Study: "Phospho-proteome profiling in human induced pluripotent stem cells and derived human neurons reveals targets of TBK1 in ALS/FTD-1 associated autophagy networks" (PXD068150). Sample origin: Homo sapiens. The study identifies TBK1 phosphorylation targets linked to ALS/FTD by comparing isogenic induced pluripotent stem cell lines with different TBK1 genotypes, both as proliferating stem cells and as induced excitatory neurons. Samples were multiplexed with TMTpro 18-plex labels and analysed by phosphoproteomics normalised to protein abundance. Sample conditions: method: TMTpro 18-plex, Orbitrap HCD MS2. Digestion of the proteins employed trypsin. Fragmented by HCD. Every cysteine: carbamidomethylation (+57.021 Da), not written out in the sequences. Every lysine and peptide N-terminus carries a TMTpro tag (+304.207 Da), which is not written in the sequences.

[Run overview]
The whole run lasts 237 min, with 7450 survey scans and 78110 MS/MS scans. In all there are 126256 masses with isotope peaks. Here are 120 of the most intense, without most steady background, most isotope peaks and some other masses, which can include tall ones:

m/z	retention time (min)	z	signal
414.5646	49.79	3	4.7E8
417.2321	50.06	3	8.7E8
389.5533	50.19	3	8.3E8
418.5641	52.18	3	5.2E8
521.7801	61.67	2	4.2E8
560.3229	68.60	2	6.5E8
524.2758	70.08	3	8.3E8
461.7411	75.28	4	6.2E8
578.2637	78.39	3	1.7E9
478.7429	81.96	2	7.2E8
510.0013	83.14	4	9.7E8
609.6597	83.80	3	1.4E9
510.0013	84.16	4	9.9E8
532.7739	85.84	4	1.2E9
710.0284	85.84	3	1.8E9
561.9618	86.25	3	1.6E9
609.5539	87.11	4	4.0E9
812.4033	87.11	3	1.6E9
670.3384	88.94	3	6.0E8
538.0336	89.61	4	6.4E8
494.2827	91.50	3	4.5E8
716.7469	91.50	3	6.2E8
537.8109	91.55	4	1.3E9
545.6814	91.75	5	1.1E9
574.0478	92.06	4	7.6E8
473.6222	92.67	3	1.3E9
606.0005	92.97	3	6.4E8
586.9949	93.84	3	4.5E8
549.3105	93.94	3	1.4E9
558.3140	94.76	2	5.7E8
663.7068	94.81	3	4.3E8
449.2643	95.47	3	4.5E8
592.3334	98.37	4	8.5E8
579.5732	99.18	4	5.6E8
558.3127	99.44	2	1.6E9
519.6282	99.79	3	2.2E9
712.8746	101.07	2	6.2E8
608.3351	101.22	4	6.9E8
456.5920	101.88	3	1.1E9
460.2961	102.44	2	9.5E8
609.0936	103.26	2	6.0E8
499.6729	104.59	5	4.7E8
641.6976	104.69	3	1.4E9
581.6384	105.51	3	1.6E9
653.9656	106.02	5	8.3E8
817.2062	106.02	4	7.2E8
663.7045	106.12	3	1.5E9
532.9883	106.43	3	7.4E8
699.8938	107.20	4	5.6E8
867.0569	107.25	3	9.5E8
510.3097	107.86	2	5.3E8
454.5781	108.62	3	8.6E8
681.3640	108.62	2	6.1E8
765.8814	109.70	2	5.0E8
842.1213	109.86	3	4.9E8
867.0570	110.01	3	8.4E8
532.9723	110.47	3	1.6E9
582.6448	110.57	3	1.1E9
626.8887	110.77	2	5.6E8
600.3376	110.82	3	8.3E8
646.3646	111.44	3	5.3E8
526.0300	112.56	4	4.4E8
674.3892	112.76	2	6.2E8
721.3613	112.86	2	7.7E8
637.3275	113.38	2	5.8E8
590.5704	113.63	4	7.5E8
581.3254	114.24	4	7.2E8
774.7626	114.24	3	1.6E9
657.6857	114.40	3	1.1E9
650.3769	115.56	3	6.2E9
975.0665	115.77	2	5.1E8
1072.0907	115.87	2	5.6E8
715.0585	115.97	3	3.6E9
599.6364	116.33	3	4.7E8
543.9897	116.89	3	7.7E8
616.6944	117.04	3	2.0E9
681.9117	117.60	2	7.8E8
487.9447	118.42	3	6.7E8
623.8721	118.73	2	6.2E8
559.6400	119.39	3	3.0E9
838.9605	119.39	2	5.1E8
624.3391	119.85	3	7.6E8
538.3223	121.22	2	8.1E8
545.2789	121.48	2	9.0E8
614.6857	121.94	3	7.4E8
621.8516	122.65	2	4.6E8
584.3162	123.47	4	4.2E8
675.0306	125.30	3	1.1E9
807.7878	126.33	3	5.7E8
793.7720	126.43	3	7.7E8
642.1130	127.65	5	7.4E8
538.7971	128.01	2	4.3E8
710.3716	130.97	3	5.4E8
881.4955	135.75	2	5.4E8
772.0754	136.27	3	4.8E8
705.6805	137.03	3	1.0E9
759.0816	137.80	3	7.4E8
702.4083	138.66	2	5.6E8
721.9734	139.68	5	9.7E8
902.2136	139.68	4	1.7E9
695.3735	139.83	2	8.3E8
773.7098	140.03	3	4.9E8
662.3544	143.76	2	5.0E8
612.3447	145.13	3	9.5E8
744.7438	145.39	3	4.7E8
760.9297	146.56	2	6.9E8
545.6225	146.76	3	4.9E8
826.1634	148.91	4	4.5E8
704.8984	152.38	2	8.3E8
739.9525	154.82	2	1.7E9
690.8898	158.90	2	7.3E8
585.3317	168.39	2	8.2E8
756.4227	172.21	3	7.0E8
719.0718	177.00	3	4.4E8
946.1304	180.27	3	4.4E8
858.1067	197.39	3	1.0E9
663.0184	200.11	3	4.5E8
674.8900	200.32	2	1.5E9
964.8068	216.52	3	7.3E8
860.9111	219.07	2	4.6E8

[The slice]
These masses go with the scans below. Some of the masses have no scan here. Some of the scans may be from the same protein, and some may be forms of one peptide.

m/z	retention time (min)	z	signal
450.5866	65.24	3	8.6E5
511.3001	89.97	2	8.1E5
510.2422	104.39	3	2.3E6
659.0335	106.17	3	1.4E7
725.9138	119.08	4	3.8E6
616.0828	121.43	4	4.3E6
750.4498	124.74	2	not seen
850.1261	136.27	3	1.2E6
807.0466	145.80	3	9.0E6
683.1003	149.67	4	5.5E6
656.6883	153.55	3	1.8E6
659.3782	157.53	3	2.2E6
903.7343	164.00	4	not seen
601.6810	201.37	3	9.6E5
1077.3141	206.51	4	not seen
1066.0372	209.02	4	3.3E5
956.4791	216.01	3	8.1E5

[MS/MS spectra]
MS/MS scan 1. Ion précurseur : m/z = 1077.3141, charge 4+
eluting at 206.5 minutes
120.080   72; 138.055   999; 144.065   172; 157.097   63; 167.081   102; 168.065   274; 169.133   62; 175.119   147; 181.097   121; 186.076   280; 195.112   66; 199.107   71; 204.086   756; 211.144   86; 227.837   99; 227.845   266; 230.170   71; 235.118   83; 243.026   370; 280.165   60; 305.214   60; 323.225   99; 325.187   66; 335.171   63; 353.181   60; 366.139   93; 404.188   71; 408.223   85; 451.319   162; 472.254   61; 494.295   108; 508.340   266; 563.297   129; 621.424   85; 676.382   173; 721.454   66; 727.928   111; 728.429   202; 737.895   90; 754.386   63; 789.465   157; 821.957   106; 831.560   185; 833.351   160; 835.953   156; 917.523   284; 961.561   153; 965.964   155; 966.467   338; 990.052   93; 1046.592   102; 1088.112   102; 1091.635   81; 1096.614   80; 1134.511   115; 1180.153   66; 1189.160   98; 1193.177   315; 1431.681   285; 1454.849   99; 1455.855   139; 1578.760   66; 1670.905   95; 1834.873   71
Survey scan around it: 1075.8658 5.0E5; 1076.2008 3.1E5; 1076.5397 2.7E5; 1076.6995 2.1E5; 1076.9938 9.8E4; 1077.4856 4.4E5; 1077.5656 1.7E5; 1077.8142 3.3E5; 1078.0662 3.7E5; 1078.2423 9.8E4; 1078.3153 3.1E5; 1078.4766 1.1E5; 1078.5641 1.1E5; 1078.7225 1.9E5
Ion assignments:
- 175.119: y1+
- 404.188: y3+
- 833.351: y6+
- 1134.511: y9+
- 1431.681: y12+
- 1578.760: y13+
- 965.964: y17++
- 563.297: b2+
- 676.382: b3+
- 789.465: b4+
- 917.523: b5+
- 737.895: b10++
- 1670.905: b12+
- 835.953: b12++
- 1096.614: b17++
- 1180.153: b19-NH3++
- 353.181: internal PPSA
- 120.080: F immonium
- 305.214: whole tag
- 966.467: y17++ iso1
Interpretation: EEILQPPEPHPVPPILTPSPPSAFPTVTTVWQDNDR
Certainty: fairly confident, 90%
From: Tyrosine-protein phosphatase non-receptor type 12 (PTPN12, Q05209)

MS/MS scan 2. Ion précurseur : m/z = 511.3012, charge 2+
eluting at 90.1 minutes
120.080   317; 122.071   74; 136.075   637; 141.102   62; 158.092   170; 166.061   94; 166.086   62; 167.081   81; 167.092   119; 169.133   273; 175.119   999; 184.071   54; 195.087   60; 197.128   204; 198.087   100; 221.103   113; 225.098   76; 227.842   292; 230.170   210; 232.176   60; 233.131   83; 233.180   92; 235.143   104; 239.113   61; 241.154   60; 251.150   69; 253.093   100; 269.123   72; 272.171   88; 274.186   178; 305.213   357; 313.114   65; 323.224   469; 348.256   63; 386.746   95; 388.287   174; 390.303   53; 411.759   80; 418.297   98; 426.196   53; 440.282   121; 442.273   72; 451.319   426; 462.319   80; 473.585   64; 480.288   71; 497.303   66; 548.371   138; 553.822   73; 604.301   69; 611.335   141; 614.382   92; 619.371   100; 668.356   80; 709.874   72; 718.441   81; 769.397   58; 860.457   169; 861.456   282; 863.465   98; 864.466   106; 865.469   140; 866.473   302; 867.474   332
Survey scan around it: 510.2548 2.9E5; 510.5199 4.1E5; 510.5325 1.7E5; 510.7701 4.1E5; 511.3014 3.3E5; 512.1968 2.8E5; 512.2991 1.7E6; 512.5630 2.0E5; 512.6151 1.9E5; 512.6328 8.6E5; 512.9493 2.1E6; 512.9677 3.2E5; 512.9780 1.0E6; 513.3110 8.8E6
Ion assignments:
- 175.119: y1+
- 604.301: y6+
- 418.297: b1+
- 619.371: b4+
- 718.441: b5+
- 158.092: y1-NH3+
- 390.303: a1+
- 305.213: whole tag
Interpretation: IGSGVER
Certainty: tentative, 50%
From: Heterogeneous nuclear ribonucleoprotein M (HNRNPM, P52272), if the peptide is right

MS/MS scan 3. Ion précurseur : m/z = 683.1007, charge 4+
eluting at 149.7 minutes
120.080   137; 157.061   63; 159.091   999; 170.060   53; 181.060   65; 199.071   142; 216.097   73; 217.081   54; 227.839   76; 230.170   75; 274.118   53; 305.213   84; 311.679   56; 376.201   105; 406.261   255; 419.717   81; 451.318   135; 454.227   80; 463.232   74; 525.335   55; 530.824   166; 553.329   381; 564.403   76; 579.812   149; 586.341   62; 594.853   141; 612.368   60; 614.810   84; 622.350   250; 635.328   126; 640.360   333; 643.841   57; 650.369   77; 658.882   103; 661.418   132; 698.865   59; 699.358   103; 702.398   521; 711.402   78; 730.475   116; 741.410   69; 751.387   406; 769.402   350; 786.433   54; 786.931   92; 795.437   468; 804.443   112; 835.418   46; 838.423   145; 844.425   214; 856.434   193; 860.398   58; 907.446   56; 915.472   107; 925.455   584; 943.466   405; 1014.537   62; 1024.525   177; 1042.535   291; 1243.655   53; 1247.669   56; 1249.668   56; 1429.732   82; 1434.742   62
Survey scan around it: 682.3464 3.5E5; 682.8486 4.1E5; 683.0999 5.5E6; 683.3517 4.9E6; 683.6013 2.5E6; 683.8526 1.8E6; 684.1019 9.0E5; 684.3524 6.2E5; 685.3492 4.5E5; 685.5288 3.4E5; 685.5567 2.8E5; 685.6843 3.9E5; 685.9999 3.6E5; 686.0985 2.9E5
Ion assignments:
- 451.318: y1+
- 564.403: y2+
- 579.812: y7++
- 643.841: y8++
- 751.387: y10++
- 844.425: y11++
- 406.261: b1+
- 553.329: b2+
- 640.360: b3+
- 769.402: b4+
- 856.434: b5+
- 943.466: b6+
- 1042.535: b7+
- 730.475: y4-H3PO4+
- 530.824: y7-H3PO4++
- 594.853: y8-H3PO4++
- 635.328: y8-NH3++
- 658.882: y9-H3PO4++
- 698.865: y9-H2O++
- 699.358: y9-NH3++
- 702.398: y10-H3PO4++
- 795.437: y11-H3PO4++
- 835.418: y11-H2O++
- 622.350: b3-H2O+
- 838.423: b5-H2O+
- 925.455: b6-H2O+
- 1024.525: b7-H2O+
- 525.335: a2+
- 612.368: a3+
- 741.410: a4+
- 915.472: a6+
- 1014.537: a7+
- 199.071: internal SE-H2O
- 216.097: internal SQ
- 217.081: internal SE
- 274.118: internal WS
- 120.080: F immonium
- 159.091: W immonium
- 305.213: whole tag
Interpretation: TFSESSVWSQQSSRPS[Phospho]LK
Certainty: tentative, 45%
Runners-up: TFSESSVWSQQSS[Phospho]RPSLK (doubtful, 30%); TFSESSVWSQQS[Phospho]SRPSLK (doubtful, 25%)
The doubt is over which residue is modified.
From: ATP-binding cassette sub-family C member 4 (ABCC4, O15439)

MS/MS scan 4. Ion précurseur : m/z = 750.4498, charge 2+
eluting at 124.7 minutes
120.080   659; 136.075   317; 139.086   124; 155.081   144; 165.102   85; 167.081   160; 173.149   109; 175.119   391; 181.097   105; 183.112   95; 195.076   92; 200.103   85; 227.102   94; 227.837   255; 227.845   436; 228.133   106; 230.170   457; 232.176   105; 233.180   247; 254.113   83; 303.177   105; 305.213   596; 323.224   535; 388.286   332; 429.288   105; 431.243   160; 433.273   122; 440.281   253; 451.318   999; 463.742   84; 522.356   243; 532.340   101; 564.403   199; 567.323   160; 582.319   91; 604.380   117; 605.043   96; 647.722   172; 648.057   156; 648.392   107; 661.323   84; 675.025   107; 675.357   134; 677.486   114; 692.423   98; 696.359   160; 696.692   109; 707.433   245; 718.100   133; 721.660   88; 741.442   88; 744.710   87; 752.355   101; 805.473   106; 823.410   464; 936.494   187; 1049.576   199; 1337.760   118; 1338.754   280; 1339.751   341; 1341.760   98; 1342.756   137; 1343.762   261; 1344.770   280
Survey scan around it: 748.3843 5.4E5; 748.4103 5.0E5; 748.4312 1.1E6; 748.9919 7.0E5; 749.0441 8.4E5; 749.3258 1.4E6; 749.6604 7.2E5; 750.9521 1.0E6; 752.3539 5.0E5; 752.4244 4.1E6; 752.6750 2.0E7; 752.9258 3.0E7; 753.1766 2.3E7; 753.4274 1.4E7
Ion assignments: none made
Interpretation: unknown

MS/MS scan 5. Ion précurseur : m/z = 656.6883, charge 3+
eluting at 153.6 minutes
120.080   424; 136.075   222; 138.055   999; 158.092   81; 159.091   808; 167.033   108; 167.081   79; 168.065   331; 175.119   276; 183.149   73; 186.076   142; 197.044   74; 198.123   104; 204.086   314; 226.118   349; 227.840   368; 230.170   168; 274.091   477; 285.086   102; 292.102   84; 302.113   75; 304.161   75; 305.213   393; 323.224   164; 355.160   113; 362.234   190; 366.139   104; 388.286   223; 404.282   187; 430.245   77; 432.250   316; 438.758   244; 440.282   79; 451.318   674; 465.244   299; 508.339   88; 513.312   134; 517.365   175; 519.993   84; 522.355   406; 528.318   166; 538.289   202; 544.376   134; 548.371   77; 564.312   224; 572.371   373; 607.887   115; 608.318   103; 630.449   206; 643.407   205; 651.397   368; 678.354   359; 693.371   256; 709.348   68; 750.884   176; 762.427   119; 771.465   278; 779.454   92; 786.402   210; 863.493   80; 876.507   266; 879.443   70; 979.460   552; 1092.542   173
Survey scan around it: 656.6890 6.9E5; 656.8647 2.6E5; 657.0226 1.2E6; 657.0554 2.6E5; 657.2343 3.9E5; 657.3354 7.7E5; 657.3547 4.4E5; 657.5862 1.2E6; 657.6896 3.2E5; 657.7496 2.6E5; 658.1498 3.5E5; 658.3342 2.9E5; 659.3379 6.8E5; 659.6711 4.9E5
Ion assignments:
- 451.318: y1+
- 522.355: y2+
- 651.397: y3+
- 779.454: y4+
- 876.507: y5+
- 438.758: y5++
- 465.244: b1+
- 564.312: b2+
- 678.354: b3+
- 979.460: b5+
- 1092.542: b6+
- 762.427: y4-NH3+
- 430.245: y5-NH3++
- 355.160: internal PQE
- 159.091: W immonium
- 305.213: whole tag
Interpretation: CVNWDLPQEAK
Certainty: confident, 99%
From: Phosphatidylinositol 3-kinase catalytic subunit type 3 (PIK3C3, Q8NEB9)

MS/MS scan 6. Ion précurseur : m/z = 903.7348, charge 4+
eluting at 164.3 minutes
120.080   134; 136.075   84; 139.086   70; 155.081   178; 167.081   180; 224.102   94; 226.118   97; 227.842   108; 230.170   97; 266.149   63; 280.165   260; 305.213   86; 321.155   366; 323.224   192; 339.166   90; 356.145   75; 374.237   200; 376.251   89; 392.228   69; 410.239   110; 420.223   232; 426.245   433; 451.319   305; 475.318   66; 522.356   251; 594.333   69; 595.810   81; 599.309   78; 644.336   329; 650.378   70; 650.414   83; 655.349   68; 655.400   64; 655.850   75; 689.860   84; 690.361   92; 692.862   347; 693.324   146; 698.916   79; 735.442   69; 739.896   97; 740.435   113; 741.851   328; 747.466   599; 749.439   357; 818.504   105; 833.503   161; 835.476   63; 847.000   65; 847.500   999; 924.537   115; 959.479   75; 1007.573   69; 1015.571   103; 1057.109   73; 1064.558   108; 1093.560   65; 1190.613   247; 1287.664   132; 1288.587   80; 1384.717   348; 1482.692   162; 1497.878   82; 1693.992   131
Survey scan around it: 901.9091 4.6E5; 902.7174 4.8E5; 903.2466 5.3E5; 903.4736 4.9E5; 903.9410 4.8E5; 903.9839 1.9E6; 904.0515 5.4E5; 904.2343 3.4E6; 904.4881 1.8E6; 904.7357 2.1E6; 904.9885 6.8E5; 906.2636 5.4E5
Ion assignments: none made
Interpretation: no reliable match

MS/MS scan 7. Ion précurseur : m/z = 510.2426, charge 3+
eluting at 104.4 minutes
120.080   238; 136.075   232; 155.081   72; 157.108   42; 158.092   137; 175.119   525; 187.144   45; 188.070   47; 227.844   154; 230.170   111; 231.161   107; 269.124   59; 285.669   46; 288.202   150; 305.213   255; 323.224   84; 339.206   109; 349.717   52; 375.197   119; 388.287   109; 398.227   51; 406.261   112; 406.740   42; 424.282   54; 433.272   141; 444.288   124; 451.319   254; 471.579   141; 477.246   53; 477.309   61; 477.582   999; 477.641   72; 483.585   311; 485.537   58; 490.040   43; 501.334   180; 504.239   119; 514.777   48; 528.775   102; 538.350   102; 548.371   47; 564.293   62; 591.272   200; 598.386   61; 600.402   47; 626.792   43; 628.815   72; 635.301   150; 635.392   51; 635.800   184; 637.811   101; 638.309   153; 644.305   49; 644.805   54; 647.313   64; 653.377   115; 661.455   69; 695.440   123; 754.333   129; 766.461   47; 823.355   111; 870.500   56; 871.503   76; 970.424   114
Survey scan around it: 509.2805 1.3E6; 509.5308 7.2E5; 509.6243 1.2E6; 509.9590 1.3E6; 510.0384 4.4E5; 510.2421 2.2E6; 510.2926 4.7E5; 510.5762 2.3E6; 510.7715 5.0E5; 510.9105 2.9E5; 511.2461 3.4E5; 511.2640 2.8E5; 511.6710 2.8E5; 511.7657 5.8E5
Ion assignments:
- 175.119: y1+
- 375.197: y3+
- 504.239: y4+
- 591.272: y5+
- 754.333: y6+
- 231.161: b1++
- 157.108: y1-H2O+
- 158.092: y1-NH3+
- 823.355: y7-H3PO4+
- 970.424: y8-H3PO4+
- 339.206: b3-H3PO4++
- 528.775: b6-H3PO4++
- 564.293: b7-H3PO4++
- 628.815: b8-H3PO4++
- 477.582: parent-H3PO4+++
- 120.080: F immonium
- 136.075: Y immonium
- 305.213: whole tag
Interpretation: RFS[Phospho]YSEAER
Certainty: confident, 99%
From: Long-chain fatty acid transport protein 3 (SLC27A3, Q5K4L6)

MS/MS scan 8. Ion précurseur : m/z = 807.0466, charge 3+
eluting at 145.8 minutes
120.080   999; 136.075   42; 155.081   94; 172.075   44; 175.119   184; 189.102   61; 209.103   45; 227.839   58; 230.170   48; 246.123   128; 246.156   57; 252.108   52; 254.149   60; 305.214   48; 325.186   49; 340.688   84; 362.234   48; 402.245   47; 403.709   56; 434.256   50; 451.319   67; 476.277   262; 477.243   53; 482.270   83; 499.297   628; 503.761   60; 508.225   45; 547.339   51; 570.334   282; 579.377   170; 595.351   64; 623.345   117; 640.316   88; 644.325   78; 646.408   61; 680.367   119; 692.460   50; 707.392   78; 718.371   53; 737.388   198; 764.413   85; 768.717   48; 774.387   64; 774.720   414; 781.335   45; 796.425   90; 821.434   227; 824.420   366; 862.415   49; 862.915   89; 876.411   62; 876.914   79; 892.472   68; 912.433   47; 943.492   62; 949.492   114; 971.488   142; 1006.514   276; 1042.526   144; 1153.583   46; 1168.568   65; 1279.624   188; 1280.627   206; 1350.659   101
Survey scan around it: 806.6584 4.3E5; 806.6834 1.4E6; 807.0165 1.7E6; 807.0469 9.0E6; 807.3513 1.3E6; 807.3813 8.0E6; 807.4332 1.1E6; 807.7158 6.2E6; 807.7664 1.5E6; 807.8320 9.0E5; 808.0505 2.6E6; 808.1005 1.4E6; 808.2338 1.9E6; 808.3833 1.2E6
Ion assignments:
- 175.119: y1+
- 246.156: y2+
- 402.245: y4+
- 499.297: y5+
- 570.334: y6+
- 707.392: y7+
- 764.413: y8+
- 821.434: y9+
- 892.472: y10+
- 949.492: y11+
- 1006.514: y12+
- 503.761: y12++
- 1153.583: y13+
- 362.234: b1+
- 476.277: b2+
- 623.345: b3+
- 680.367: b4+
- 737.388: b5+
- 824.420: b6+
- 971.488: b7+
- 1042.526: b8+
- 482.270: y5-NH3+
- 1279.624: y15-H3PO4+
- 640.316: y15-H3PO4++
- 1350.659: y16-H3PO4+
- 1168.568: b10-H3PO4+
- 876.411: b17-H3PO4++
- 595.351: a3+
- 796.425: a6+
- 943.492: a7+
- 774.387: parent-H3PO4+++
- 155.081: internal PG
- 209.103: internal HA
- 252.108: internal GGH
- 254.149: internal PGV
- 325.186: internal APGV
- 120.080: F immonium
- 305.214: whole tag
- 876.914: b17-H3PO4++ iso1
- 1280.627: y15-H3PO4+ iso1
Interpretation: GNFGGSFAGS[Phospho]FGGAGGHAPGVAR
Certainty: confident, 99%
From: Heterogeneous nuclear ribonucleoprotein M (HNRNPM, P52272)

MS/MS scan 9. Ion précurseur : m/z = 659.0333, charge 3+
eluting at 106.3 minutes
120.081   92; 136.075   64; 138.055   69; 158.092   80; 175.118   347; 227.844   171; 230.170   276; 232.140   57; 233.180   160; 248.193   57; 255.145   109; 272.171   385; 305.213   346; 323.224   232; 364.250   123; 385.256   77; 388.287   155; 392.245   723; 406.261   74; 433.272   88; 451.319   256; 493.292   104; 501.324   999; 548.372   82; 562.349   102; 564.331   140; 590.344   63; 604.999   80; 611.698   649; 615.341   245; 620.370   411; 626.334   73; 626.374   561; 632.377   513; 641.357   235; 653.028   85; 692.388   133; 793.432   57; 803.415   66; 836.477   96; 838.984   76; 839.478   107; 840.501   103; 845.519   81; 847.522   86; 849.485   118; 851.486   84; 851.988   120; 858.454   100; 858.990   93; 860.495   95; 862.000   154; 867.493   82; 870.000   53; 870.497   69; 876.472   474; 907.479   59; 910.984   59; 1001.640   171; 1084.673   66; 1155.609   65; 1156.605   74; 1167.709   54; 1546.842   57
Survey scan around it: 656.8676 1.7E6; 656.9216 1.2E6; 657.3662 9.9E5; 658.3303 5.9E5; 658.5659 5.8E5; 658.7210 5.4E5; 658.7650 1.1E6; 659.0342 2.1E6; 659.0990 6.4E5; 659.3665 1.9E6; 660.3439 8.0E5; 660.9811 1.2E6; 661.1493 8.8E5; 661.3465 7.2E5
Ion assignments:
- 175.118: y1+
- 272.171: y2+
- 385.256: y3+
- 1001.640: y6+
- 501.324: y6++
- 406.261: b1+
- 493.292: b2+
- 564.331: b3+
- 692.388: b4+
- 793.432: b5+
- 158.092: y1-NH3+
- 255.145: y2-NH3+
- 1084.673: y7-H3PO4+
- 876.472: b6-H3PO4+
- 626.374: parent-H3PO4+++
- 653.028: parent-H2O+++
- 305.213: whole tag
Interpretation: TSAQTT[Phospho]PSKIPR
Certainty: confident, 98%
From: Centrosomal protein 43 (CEP43, O95684)

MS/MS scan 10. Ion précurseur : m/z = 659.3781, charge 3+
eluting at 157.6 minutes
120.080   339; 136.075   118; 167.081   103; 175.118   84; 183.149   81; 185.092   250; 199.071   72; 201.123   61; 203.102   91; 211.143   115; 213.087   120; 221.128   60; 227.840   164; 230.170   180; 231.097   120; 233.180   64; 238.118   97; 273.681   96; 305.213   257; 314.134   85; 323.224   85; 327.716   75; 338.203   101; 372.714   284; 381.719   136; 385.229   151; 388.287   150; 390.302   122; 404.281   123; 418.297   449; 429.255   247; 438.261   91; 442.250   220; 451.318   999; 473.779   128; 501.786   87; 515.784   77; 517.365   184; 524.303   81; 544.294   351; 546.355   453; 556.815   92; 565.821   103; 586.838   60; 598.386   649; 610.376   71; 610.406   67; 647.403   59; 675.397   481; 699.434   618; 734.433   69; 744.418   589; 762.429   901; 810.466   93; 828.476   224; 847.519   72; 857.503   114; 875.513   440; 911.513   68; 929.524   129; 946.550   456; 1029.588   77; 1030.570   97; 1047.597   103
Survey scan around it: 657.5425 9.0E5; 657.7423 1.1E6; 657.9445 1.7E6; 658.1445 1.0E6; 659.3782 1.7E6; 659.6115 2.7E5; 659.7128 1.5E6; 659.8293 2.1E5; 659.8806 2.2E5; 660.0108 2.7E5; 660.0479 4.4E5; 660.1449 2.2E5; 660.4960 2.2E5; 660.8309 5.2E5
Ion assignments:
- 451.318: y1+
- 598.386: y2+
- 699.434: y3+
- 828.476: y4+
- 929.524: y5+
- 1030.570: y6+
- 515.784: y6++
- 418.297: b1+
- 546.355: b2+
- 675.397: b3+
- 762.429: b4+
- 875.513: b5+
- 946.550: b6+
- 1047.597: b7+
- 810.466: y4-H2O+
- 911.513: y5-H2O+
- 744.418: b4-H2O+
- 857.503: b5-H2O+
- 1029.588: b7-H2O+
- 390.302: a1+
- 647.403: a3+
- 734.433: a4+
- 847.519: a5+
- 185.092: internal TT-H2O
- 201.123: internal SL
- 203.102: internal TT
- 213.087: internal TE-H2O
- 231.097: internal TE
- 120.080: F immonium
- 305.213: whole tag
Interpretation: LQESLATTETFK
Certainty: confident, 99%
From: Long-chain fatty acid transport protein 3 (SLC27A3, Q5K4L6)

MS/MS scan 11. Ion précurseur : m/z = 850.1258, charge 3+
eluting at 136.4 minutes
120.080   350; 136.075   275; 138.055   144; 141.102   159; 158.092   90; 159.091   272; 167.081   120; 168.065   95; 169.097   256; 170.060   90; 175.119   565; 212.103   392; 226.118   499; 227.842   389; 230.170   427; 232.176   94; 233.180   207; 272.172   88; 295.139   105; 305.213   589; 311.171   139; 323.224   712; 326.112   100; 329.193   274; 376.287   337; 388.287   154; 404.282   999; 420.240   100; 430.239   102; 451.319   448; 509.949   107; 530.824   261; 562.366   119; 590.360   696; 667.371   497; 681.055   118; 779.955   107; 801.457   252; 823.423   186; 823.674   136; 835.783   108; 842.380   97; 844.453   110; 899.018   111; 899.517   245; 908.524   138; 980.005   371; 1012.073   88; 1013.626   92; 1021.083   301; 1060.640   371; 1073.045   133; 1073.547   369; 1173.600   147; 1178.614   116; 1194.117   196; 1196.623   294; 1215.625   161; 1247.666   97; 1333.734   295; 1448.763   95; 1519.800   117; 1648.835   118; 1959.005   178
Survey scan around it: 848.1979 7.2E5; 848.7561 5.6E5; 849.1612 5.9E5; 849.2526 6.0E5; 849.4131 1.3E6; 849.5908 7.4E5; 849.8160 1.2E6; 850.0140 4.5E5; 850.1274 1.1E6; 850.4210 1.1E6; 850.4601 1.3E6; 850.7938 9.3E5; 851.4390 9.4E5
Ion assignments:
- 175.119: y1+
- 329.193: y3+
- 430.239: y4+
- 1060.640: y7+
- 530.824: y7++
- 1333.734: y10+
- 667.371: y10++
- 1448.763: y11+
- 1519.800: y12+
- 1648.835: y13+
- 1959.005: y16+
- 980.005: y16++
- 1073.045: y17++
- 404.282: b1+
- 590.360: b2+
- 801.457: b4+
- 1215.625: b8+
- 158.092: y1-NH3+
- 1178.614: b17-H2O++
- 376.287: a1+
- 562.366: a2+
- 844.453: parent-NH3+++
- 212.103: internal PN
- 311.171: internal PNV
- 159.091: W immonium
- 305.213: whole tag
Interpretation: VWPNVEADGSEPTKTPGR
Certainty: confident, 99%
From: Phosphatidylinositol 3-kinase catalytic subunit type 3 (PIK3C3, Q8NEB9)

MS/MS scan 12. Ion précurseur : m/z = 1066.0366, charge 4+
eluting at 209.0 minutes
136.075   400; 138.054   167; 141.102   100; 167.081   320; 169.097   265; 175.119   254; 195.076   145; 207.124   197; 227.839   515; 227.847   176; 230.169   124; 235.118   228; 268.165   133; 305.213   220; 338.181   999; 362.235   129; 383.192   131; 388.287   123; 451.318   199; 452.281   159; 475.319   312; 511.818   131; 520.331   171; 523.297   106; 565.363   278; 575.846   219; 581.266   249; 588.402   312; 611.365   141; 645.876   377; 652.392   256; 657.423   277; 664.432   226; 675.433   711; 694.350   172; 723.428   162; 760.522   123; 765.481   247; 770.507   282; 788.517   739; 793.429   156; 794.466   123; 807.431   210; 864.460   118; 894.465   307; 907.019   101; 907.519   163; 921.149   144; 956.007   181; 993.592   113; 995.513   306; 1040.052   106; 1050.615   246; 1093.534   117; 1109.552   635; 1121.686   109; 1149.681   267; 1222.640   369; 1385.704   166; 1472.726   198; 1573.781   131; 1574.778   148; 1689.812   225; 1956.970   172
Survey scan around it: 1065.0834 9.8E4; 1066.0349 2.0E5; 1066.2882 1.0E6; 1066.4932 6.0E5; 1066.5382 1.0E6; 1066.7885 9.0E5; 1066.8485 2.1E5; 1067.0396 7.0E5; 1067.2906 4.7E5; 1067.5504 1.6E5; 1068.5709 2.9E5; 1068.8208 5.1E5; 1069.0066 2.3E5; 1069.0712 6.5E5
Ion assignments:
- 175.119: y1+
- 338.181: y2+
- 581.266: y4+
- 694.350: y5+
- 807.431: y6+
- 894.465: y7+
- 995.513: y8+
- 1109.552: y9+
- 1222.640: y10+
- 1385.704: y11+
- 1472.726: y12+
- 1573.781: y13+
- 362.235: b1+
- 475.319: b2+
- 588.402: b3+
- 675.433: b4+
- 788.517: b5+
- 511.818: b7++
- 575.846: b8++
- 611.365: b9++
- 657.423: b4-H2O+
- 770.507: b5-H2O+
- 645.876: b10-H3PO4++
- 956.007: b15-H3PO4++
- 760.522: a5+
- 141.102: internal PA-CO
- 169.097: internal PA
- 207.124: internal PH-CO
- 235.118: internal PH
- 268.165: internal PAV
- 383.192: internal PAVD
- 136.075: Y immonium
- 305.213: whole tag
- 1574.778: y13+ iso1
Interpretation: GILSLPHQAS[Phospho]PVSRT[Phospho]PSLPAVDTSYINTSLIQDYR
Certainty: leaning, 65%
Runners-up: GILSLPHQAS[Phospho]PVS[Phospho]RTPSLPAVDTSYINTSLIQDYR (doubtful, 20%); GILSLPHQAS[Phospho]PVSRTPS[Phospho]LPAVDTSYINTSLIQDYR (doubtful, 10%)
The doubt is over which residue is modified.
From: E3 SUMO-protein ligase PIAS1 (PIAS1, O75925)

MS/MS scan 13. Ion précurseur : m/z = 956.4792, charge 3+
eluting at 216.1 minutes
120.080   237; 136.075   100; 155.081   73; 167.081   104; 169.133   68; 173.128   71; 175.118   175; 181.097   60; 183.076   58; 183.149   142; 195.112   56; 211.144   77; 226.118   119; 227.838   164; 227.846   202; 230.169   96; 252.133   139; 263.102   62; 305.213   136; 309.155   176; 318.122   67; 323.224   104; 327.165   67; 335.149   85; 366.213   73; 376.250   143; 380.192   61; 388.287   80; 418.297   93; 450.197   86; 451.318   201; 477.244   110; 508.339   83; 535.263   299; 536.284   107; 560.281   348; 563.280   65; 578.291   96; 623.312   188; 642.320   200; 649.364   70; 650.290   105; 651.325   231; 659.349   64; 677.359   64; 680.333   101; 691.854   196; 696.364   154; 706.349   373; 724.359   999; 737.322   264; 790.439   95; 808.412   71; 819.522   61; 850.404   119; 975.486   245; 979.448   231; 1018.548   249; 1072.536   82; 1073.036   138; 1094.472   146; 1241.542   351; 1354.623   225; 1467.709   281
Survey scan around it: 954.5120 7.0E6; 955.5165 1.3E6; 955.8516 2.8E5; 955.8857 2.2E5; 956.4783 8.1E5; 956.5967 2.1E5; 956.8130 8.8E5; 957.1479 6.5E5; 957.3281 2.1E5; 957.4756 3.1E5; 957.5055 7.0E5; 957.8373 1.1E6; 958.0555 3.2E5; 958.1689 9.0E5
Ion assignments:
- 175.118: y1+
- 335.149: y2+
- 535.263: y4+
- 650.290: y5+
- 737.322: y6+
- 850.404: y7+
- 979.448: y8+
- 1094.472: y9+
- 1241.542: y10+
- 1354.623: y11+
- 1467.709: y12+
- 376.250: b1+
- 536.284: b2+
- 623.312: b3+
- 724.359: b4+
- 975.486: b7+
- 1072.536: b8+
- 318.122: y2-NH3+
- 706.349: b4-H2O+
- 696.364: a4+
- 155.081: internal PG
- 195.112: internal PP
- 226.118: internal PQ
- 252.133: internal PPG
- 263.102: internal FD
- 309.155: internal PQT-H2O
- 327.165: internal PQT
- 380.192: internal PGPQ
- 477.244: internal PPGPQ
- 578.291: internal PPGPQT
- 120.080: F immonium
- 305.213: whole tag
Interpretation: ACSTPPGPQTVLIFDELSDSLCR
Certainty: confident, 99%
From: Mitochondrial intermediate peptidase (MIPEP, Q99797)

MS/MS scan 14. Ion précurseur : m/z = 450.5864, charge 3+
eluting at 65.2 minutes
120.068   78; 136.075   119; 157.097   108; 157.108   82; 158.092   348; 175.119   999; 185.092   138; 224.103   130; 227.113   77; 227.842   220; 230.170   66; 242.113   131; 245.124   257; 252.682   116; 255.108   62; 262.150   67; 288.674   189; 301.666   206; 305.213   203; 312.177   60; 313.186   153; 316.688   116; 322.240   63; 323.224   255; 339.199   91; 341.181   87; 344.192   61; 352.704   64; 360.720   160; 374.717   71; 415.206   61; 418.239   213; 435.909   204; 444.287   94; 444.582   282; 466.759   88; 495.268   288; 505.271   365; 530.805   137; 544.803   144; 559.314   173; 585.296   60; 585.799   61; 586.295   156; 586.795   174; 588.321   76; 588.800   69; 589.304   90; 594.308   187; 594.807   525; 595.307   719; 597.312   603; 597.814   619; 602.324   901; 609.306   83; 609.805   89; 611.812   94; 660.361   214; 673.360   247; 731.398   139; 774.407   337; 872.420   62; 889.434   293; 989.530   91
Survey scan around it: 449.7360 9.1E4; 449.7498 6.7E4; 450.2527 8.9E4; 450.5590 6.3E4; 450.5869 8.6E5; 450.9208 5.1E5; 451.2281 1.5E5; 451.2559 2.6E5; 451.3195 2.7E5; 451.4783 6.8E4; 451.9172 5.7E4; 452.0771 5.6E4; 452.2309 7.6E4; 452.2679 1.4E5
Ion assignments:
- 175.119: y1+
- 262.150: y2+
- 418.239: y4+
- 505.271: y5+
- 602.324: y6+
- 301.666: y6++
- 673.360: y7+
- 774.407: y8+
- 889.434: y9+
- 288.674: b2++
- 339.199: b3++
- 374.717: b4++
- 466.759: b6++
- 989.530: b7+
- 495.268: b7++
- 544.803: b8++
- 588.321: b9++
- 157.108: y1-H2O+
- 158.092: y1-NH3+
- 245.124: y2-NH3+
- 344.192: y3-NH3+
- 585.296: y6-NH3+
- 559.314: b2-NH3+
- 660.361: b3-NH3+
- 731.398: b4-NH3+
- 444.582: parent-H2O+++
- 157.097: internal GV
- 185.092: internal PS
- 224.103: internal PSG-H2O
- 242.113: internal PSG
- 341.181: internal PSGV
- 305.213: whole tag
Interpretation: RDTAPSGVSR
Certainty: confident, 99%
From: Cytochrome c oxidase assembly factor 8 (COA8, Q96IL0)

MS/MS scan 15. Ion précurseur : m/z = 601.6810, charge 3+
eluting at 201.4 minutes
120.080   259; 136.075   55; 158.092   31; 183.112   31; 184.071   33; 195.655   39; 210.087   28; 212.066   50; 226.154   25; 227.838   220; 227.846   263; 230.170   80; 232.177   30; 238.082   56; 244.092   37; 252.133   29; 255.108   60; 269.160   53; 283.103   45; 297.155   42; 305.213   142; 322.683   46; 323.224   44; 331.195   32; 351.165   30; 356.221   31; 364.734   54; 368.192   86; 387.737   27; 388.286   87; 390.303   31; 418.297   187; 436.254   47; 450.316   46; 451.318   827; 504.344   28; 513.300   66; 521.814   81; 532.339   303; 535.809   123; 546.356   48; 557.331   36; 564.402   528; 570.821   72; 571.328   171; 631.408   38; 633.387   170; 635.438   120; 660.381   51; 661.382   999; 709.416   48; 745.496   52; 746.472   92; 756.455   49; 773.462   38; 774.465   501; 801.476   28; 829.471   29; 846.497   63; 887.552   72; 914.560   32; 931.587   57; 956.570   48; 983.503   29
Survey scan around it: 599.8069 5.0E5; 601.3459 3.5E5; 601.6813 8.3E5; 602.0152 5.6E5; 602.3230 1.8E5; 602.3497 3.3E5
Ion assignments:
- 451.318: y1+
- 564.402: y2+
- 635.438: y3+
- 418.297: b1+
- 532.339: b2+
- 661.382: b3+
- 774.465: b4+
- 887.552: b5+
- 931.587: y6-H3PO4+
- 756.455: b4-H2O+
- 956.570: b6-H3PO4+
- 390.303: a1+
- 504.344: a2+
- 633.387: a3+
- 746.472: a4+
- 244.092: internal NE
- 305.213: whole tag
Interpretation: INEILS[Phospho]NALK
Certainty: confident, 99%
From: Heterogeneous nuclear ribonucleoprotein M (HNRNPM, P52272)

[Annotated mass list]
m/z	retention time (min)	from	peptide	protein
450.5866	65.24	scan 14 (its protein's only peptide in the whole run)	RDTAPSGVSR	COA8 (rests on one peptide)
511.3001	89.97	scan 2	IGSGVER (uncertain)	HNRNPM, if the peptide is right
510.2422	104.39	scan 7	RFS[Phospho]YSEAER	SLC27A3
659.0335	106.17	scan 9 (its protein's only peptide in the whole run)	TSAQTT[Phospho]PSKIPR	CEP43 (rests on one peptide)
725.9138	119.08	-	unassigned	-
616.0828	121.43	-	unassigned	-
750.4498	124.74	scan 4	unassigned	-
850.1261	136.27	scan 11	VWPNVEADGSEPTKTPGR	PIK3C3
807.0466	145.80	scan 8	GNFGGSFAGS[Phospho]FGGAGGHAPGVAR	HNRNPM
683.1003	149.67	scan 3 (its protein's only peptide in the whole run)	TFSESSVWSQQSSRPS[Phospho]LK (site uncertain)	ABCC4 (rests on one peptide)
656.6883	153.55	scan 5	CVNWDLPQEAK	PIK3C3
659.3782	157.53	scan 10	LQESLATTETFK	SLC27A3
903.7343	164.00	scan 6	unassigned	-
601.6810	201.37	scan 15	INEILS[Phospho]NALK	HNRNPM
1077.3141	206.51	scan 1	EEILQPPEPHPVPPILTPSPPSAFPTVTTVWQDNDR	PTPN12
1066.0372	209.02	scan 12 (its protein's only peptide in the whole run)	GILSLPHQAS[Phospho]PVSRT[Phospho]PSLPAVDTSYINTSLIQDYR (site uncertain)	PIAS1 (rests on one peptide)
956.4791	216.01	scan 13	ACSTPPGPQTVLIFDELSDSLCR	MIPEP

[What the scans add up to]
- Scans 5 and 11: 2 peptides of Phosphatidylinositol 3-kinase catalytic subunit type 3 (PIK3C3, Q8NEB9). These scans cover residues 145-162 and 336-346 of its 887 residues.
- Scans 7 and 10: 2 peptides of Long-chain fatty acid transport protein 3 (SLC27A3, Q5K4L6). These scans cover residues 90-98 and 624-635 of its 683 residues.
- Scans 8 and 15: 2 peptides of Heterogeneous nuclear ribonucleoprotein M (HNRNPM, P52272). These scans cover residues 372-381 and 628-650 of its 730 residues. Scan 2 may belong here too.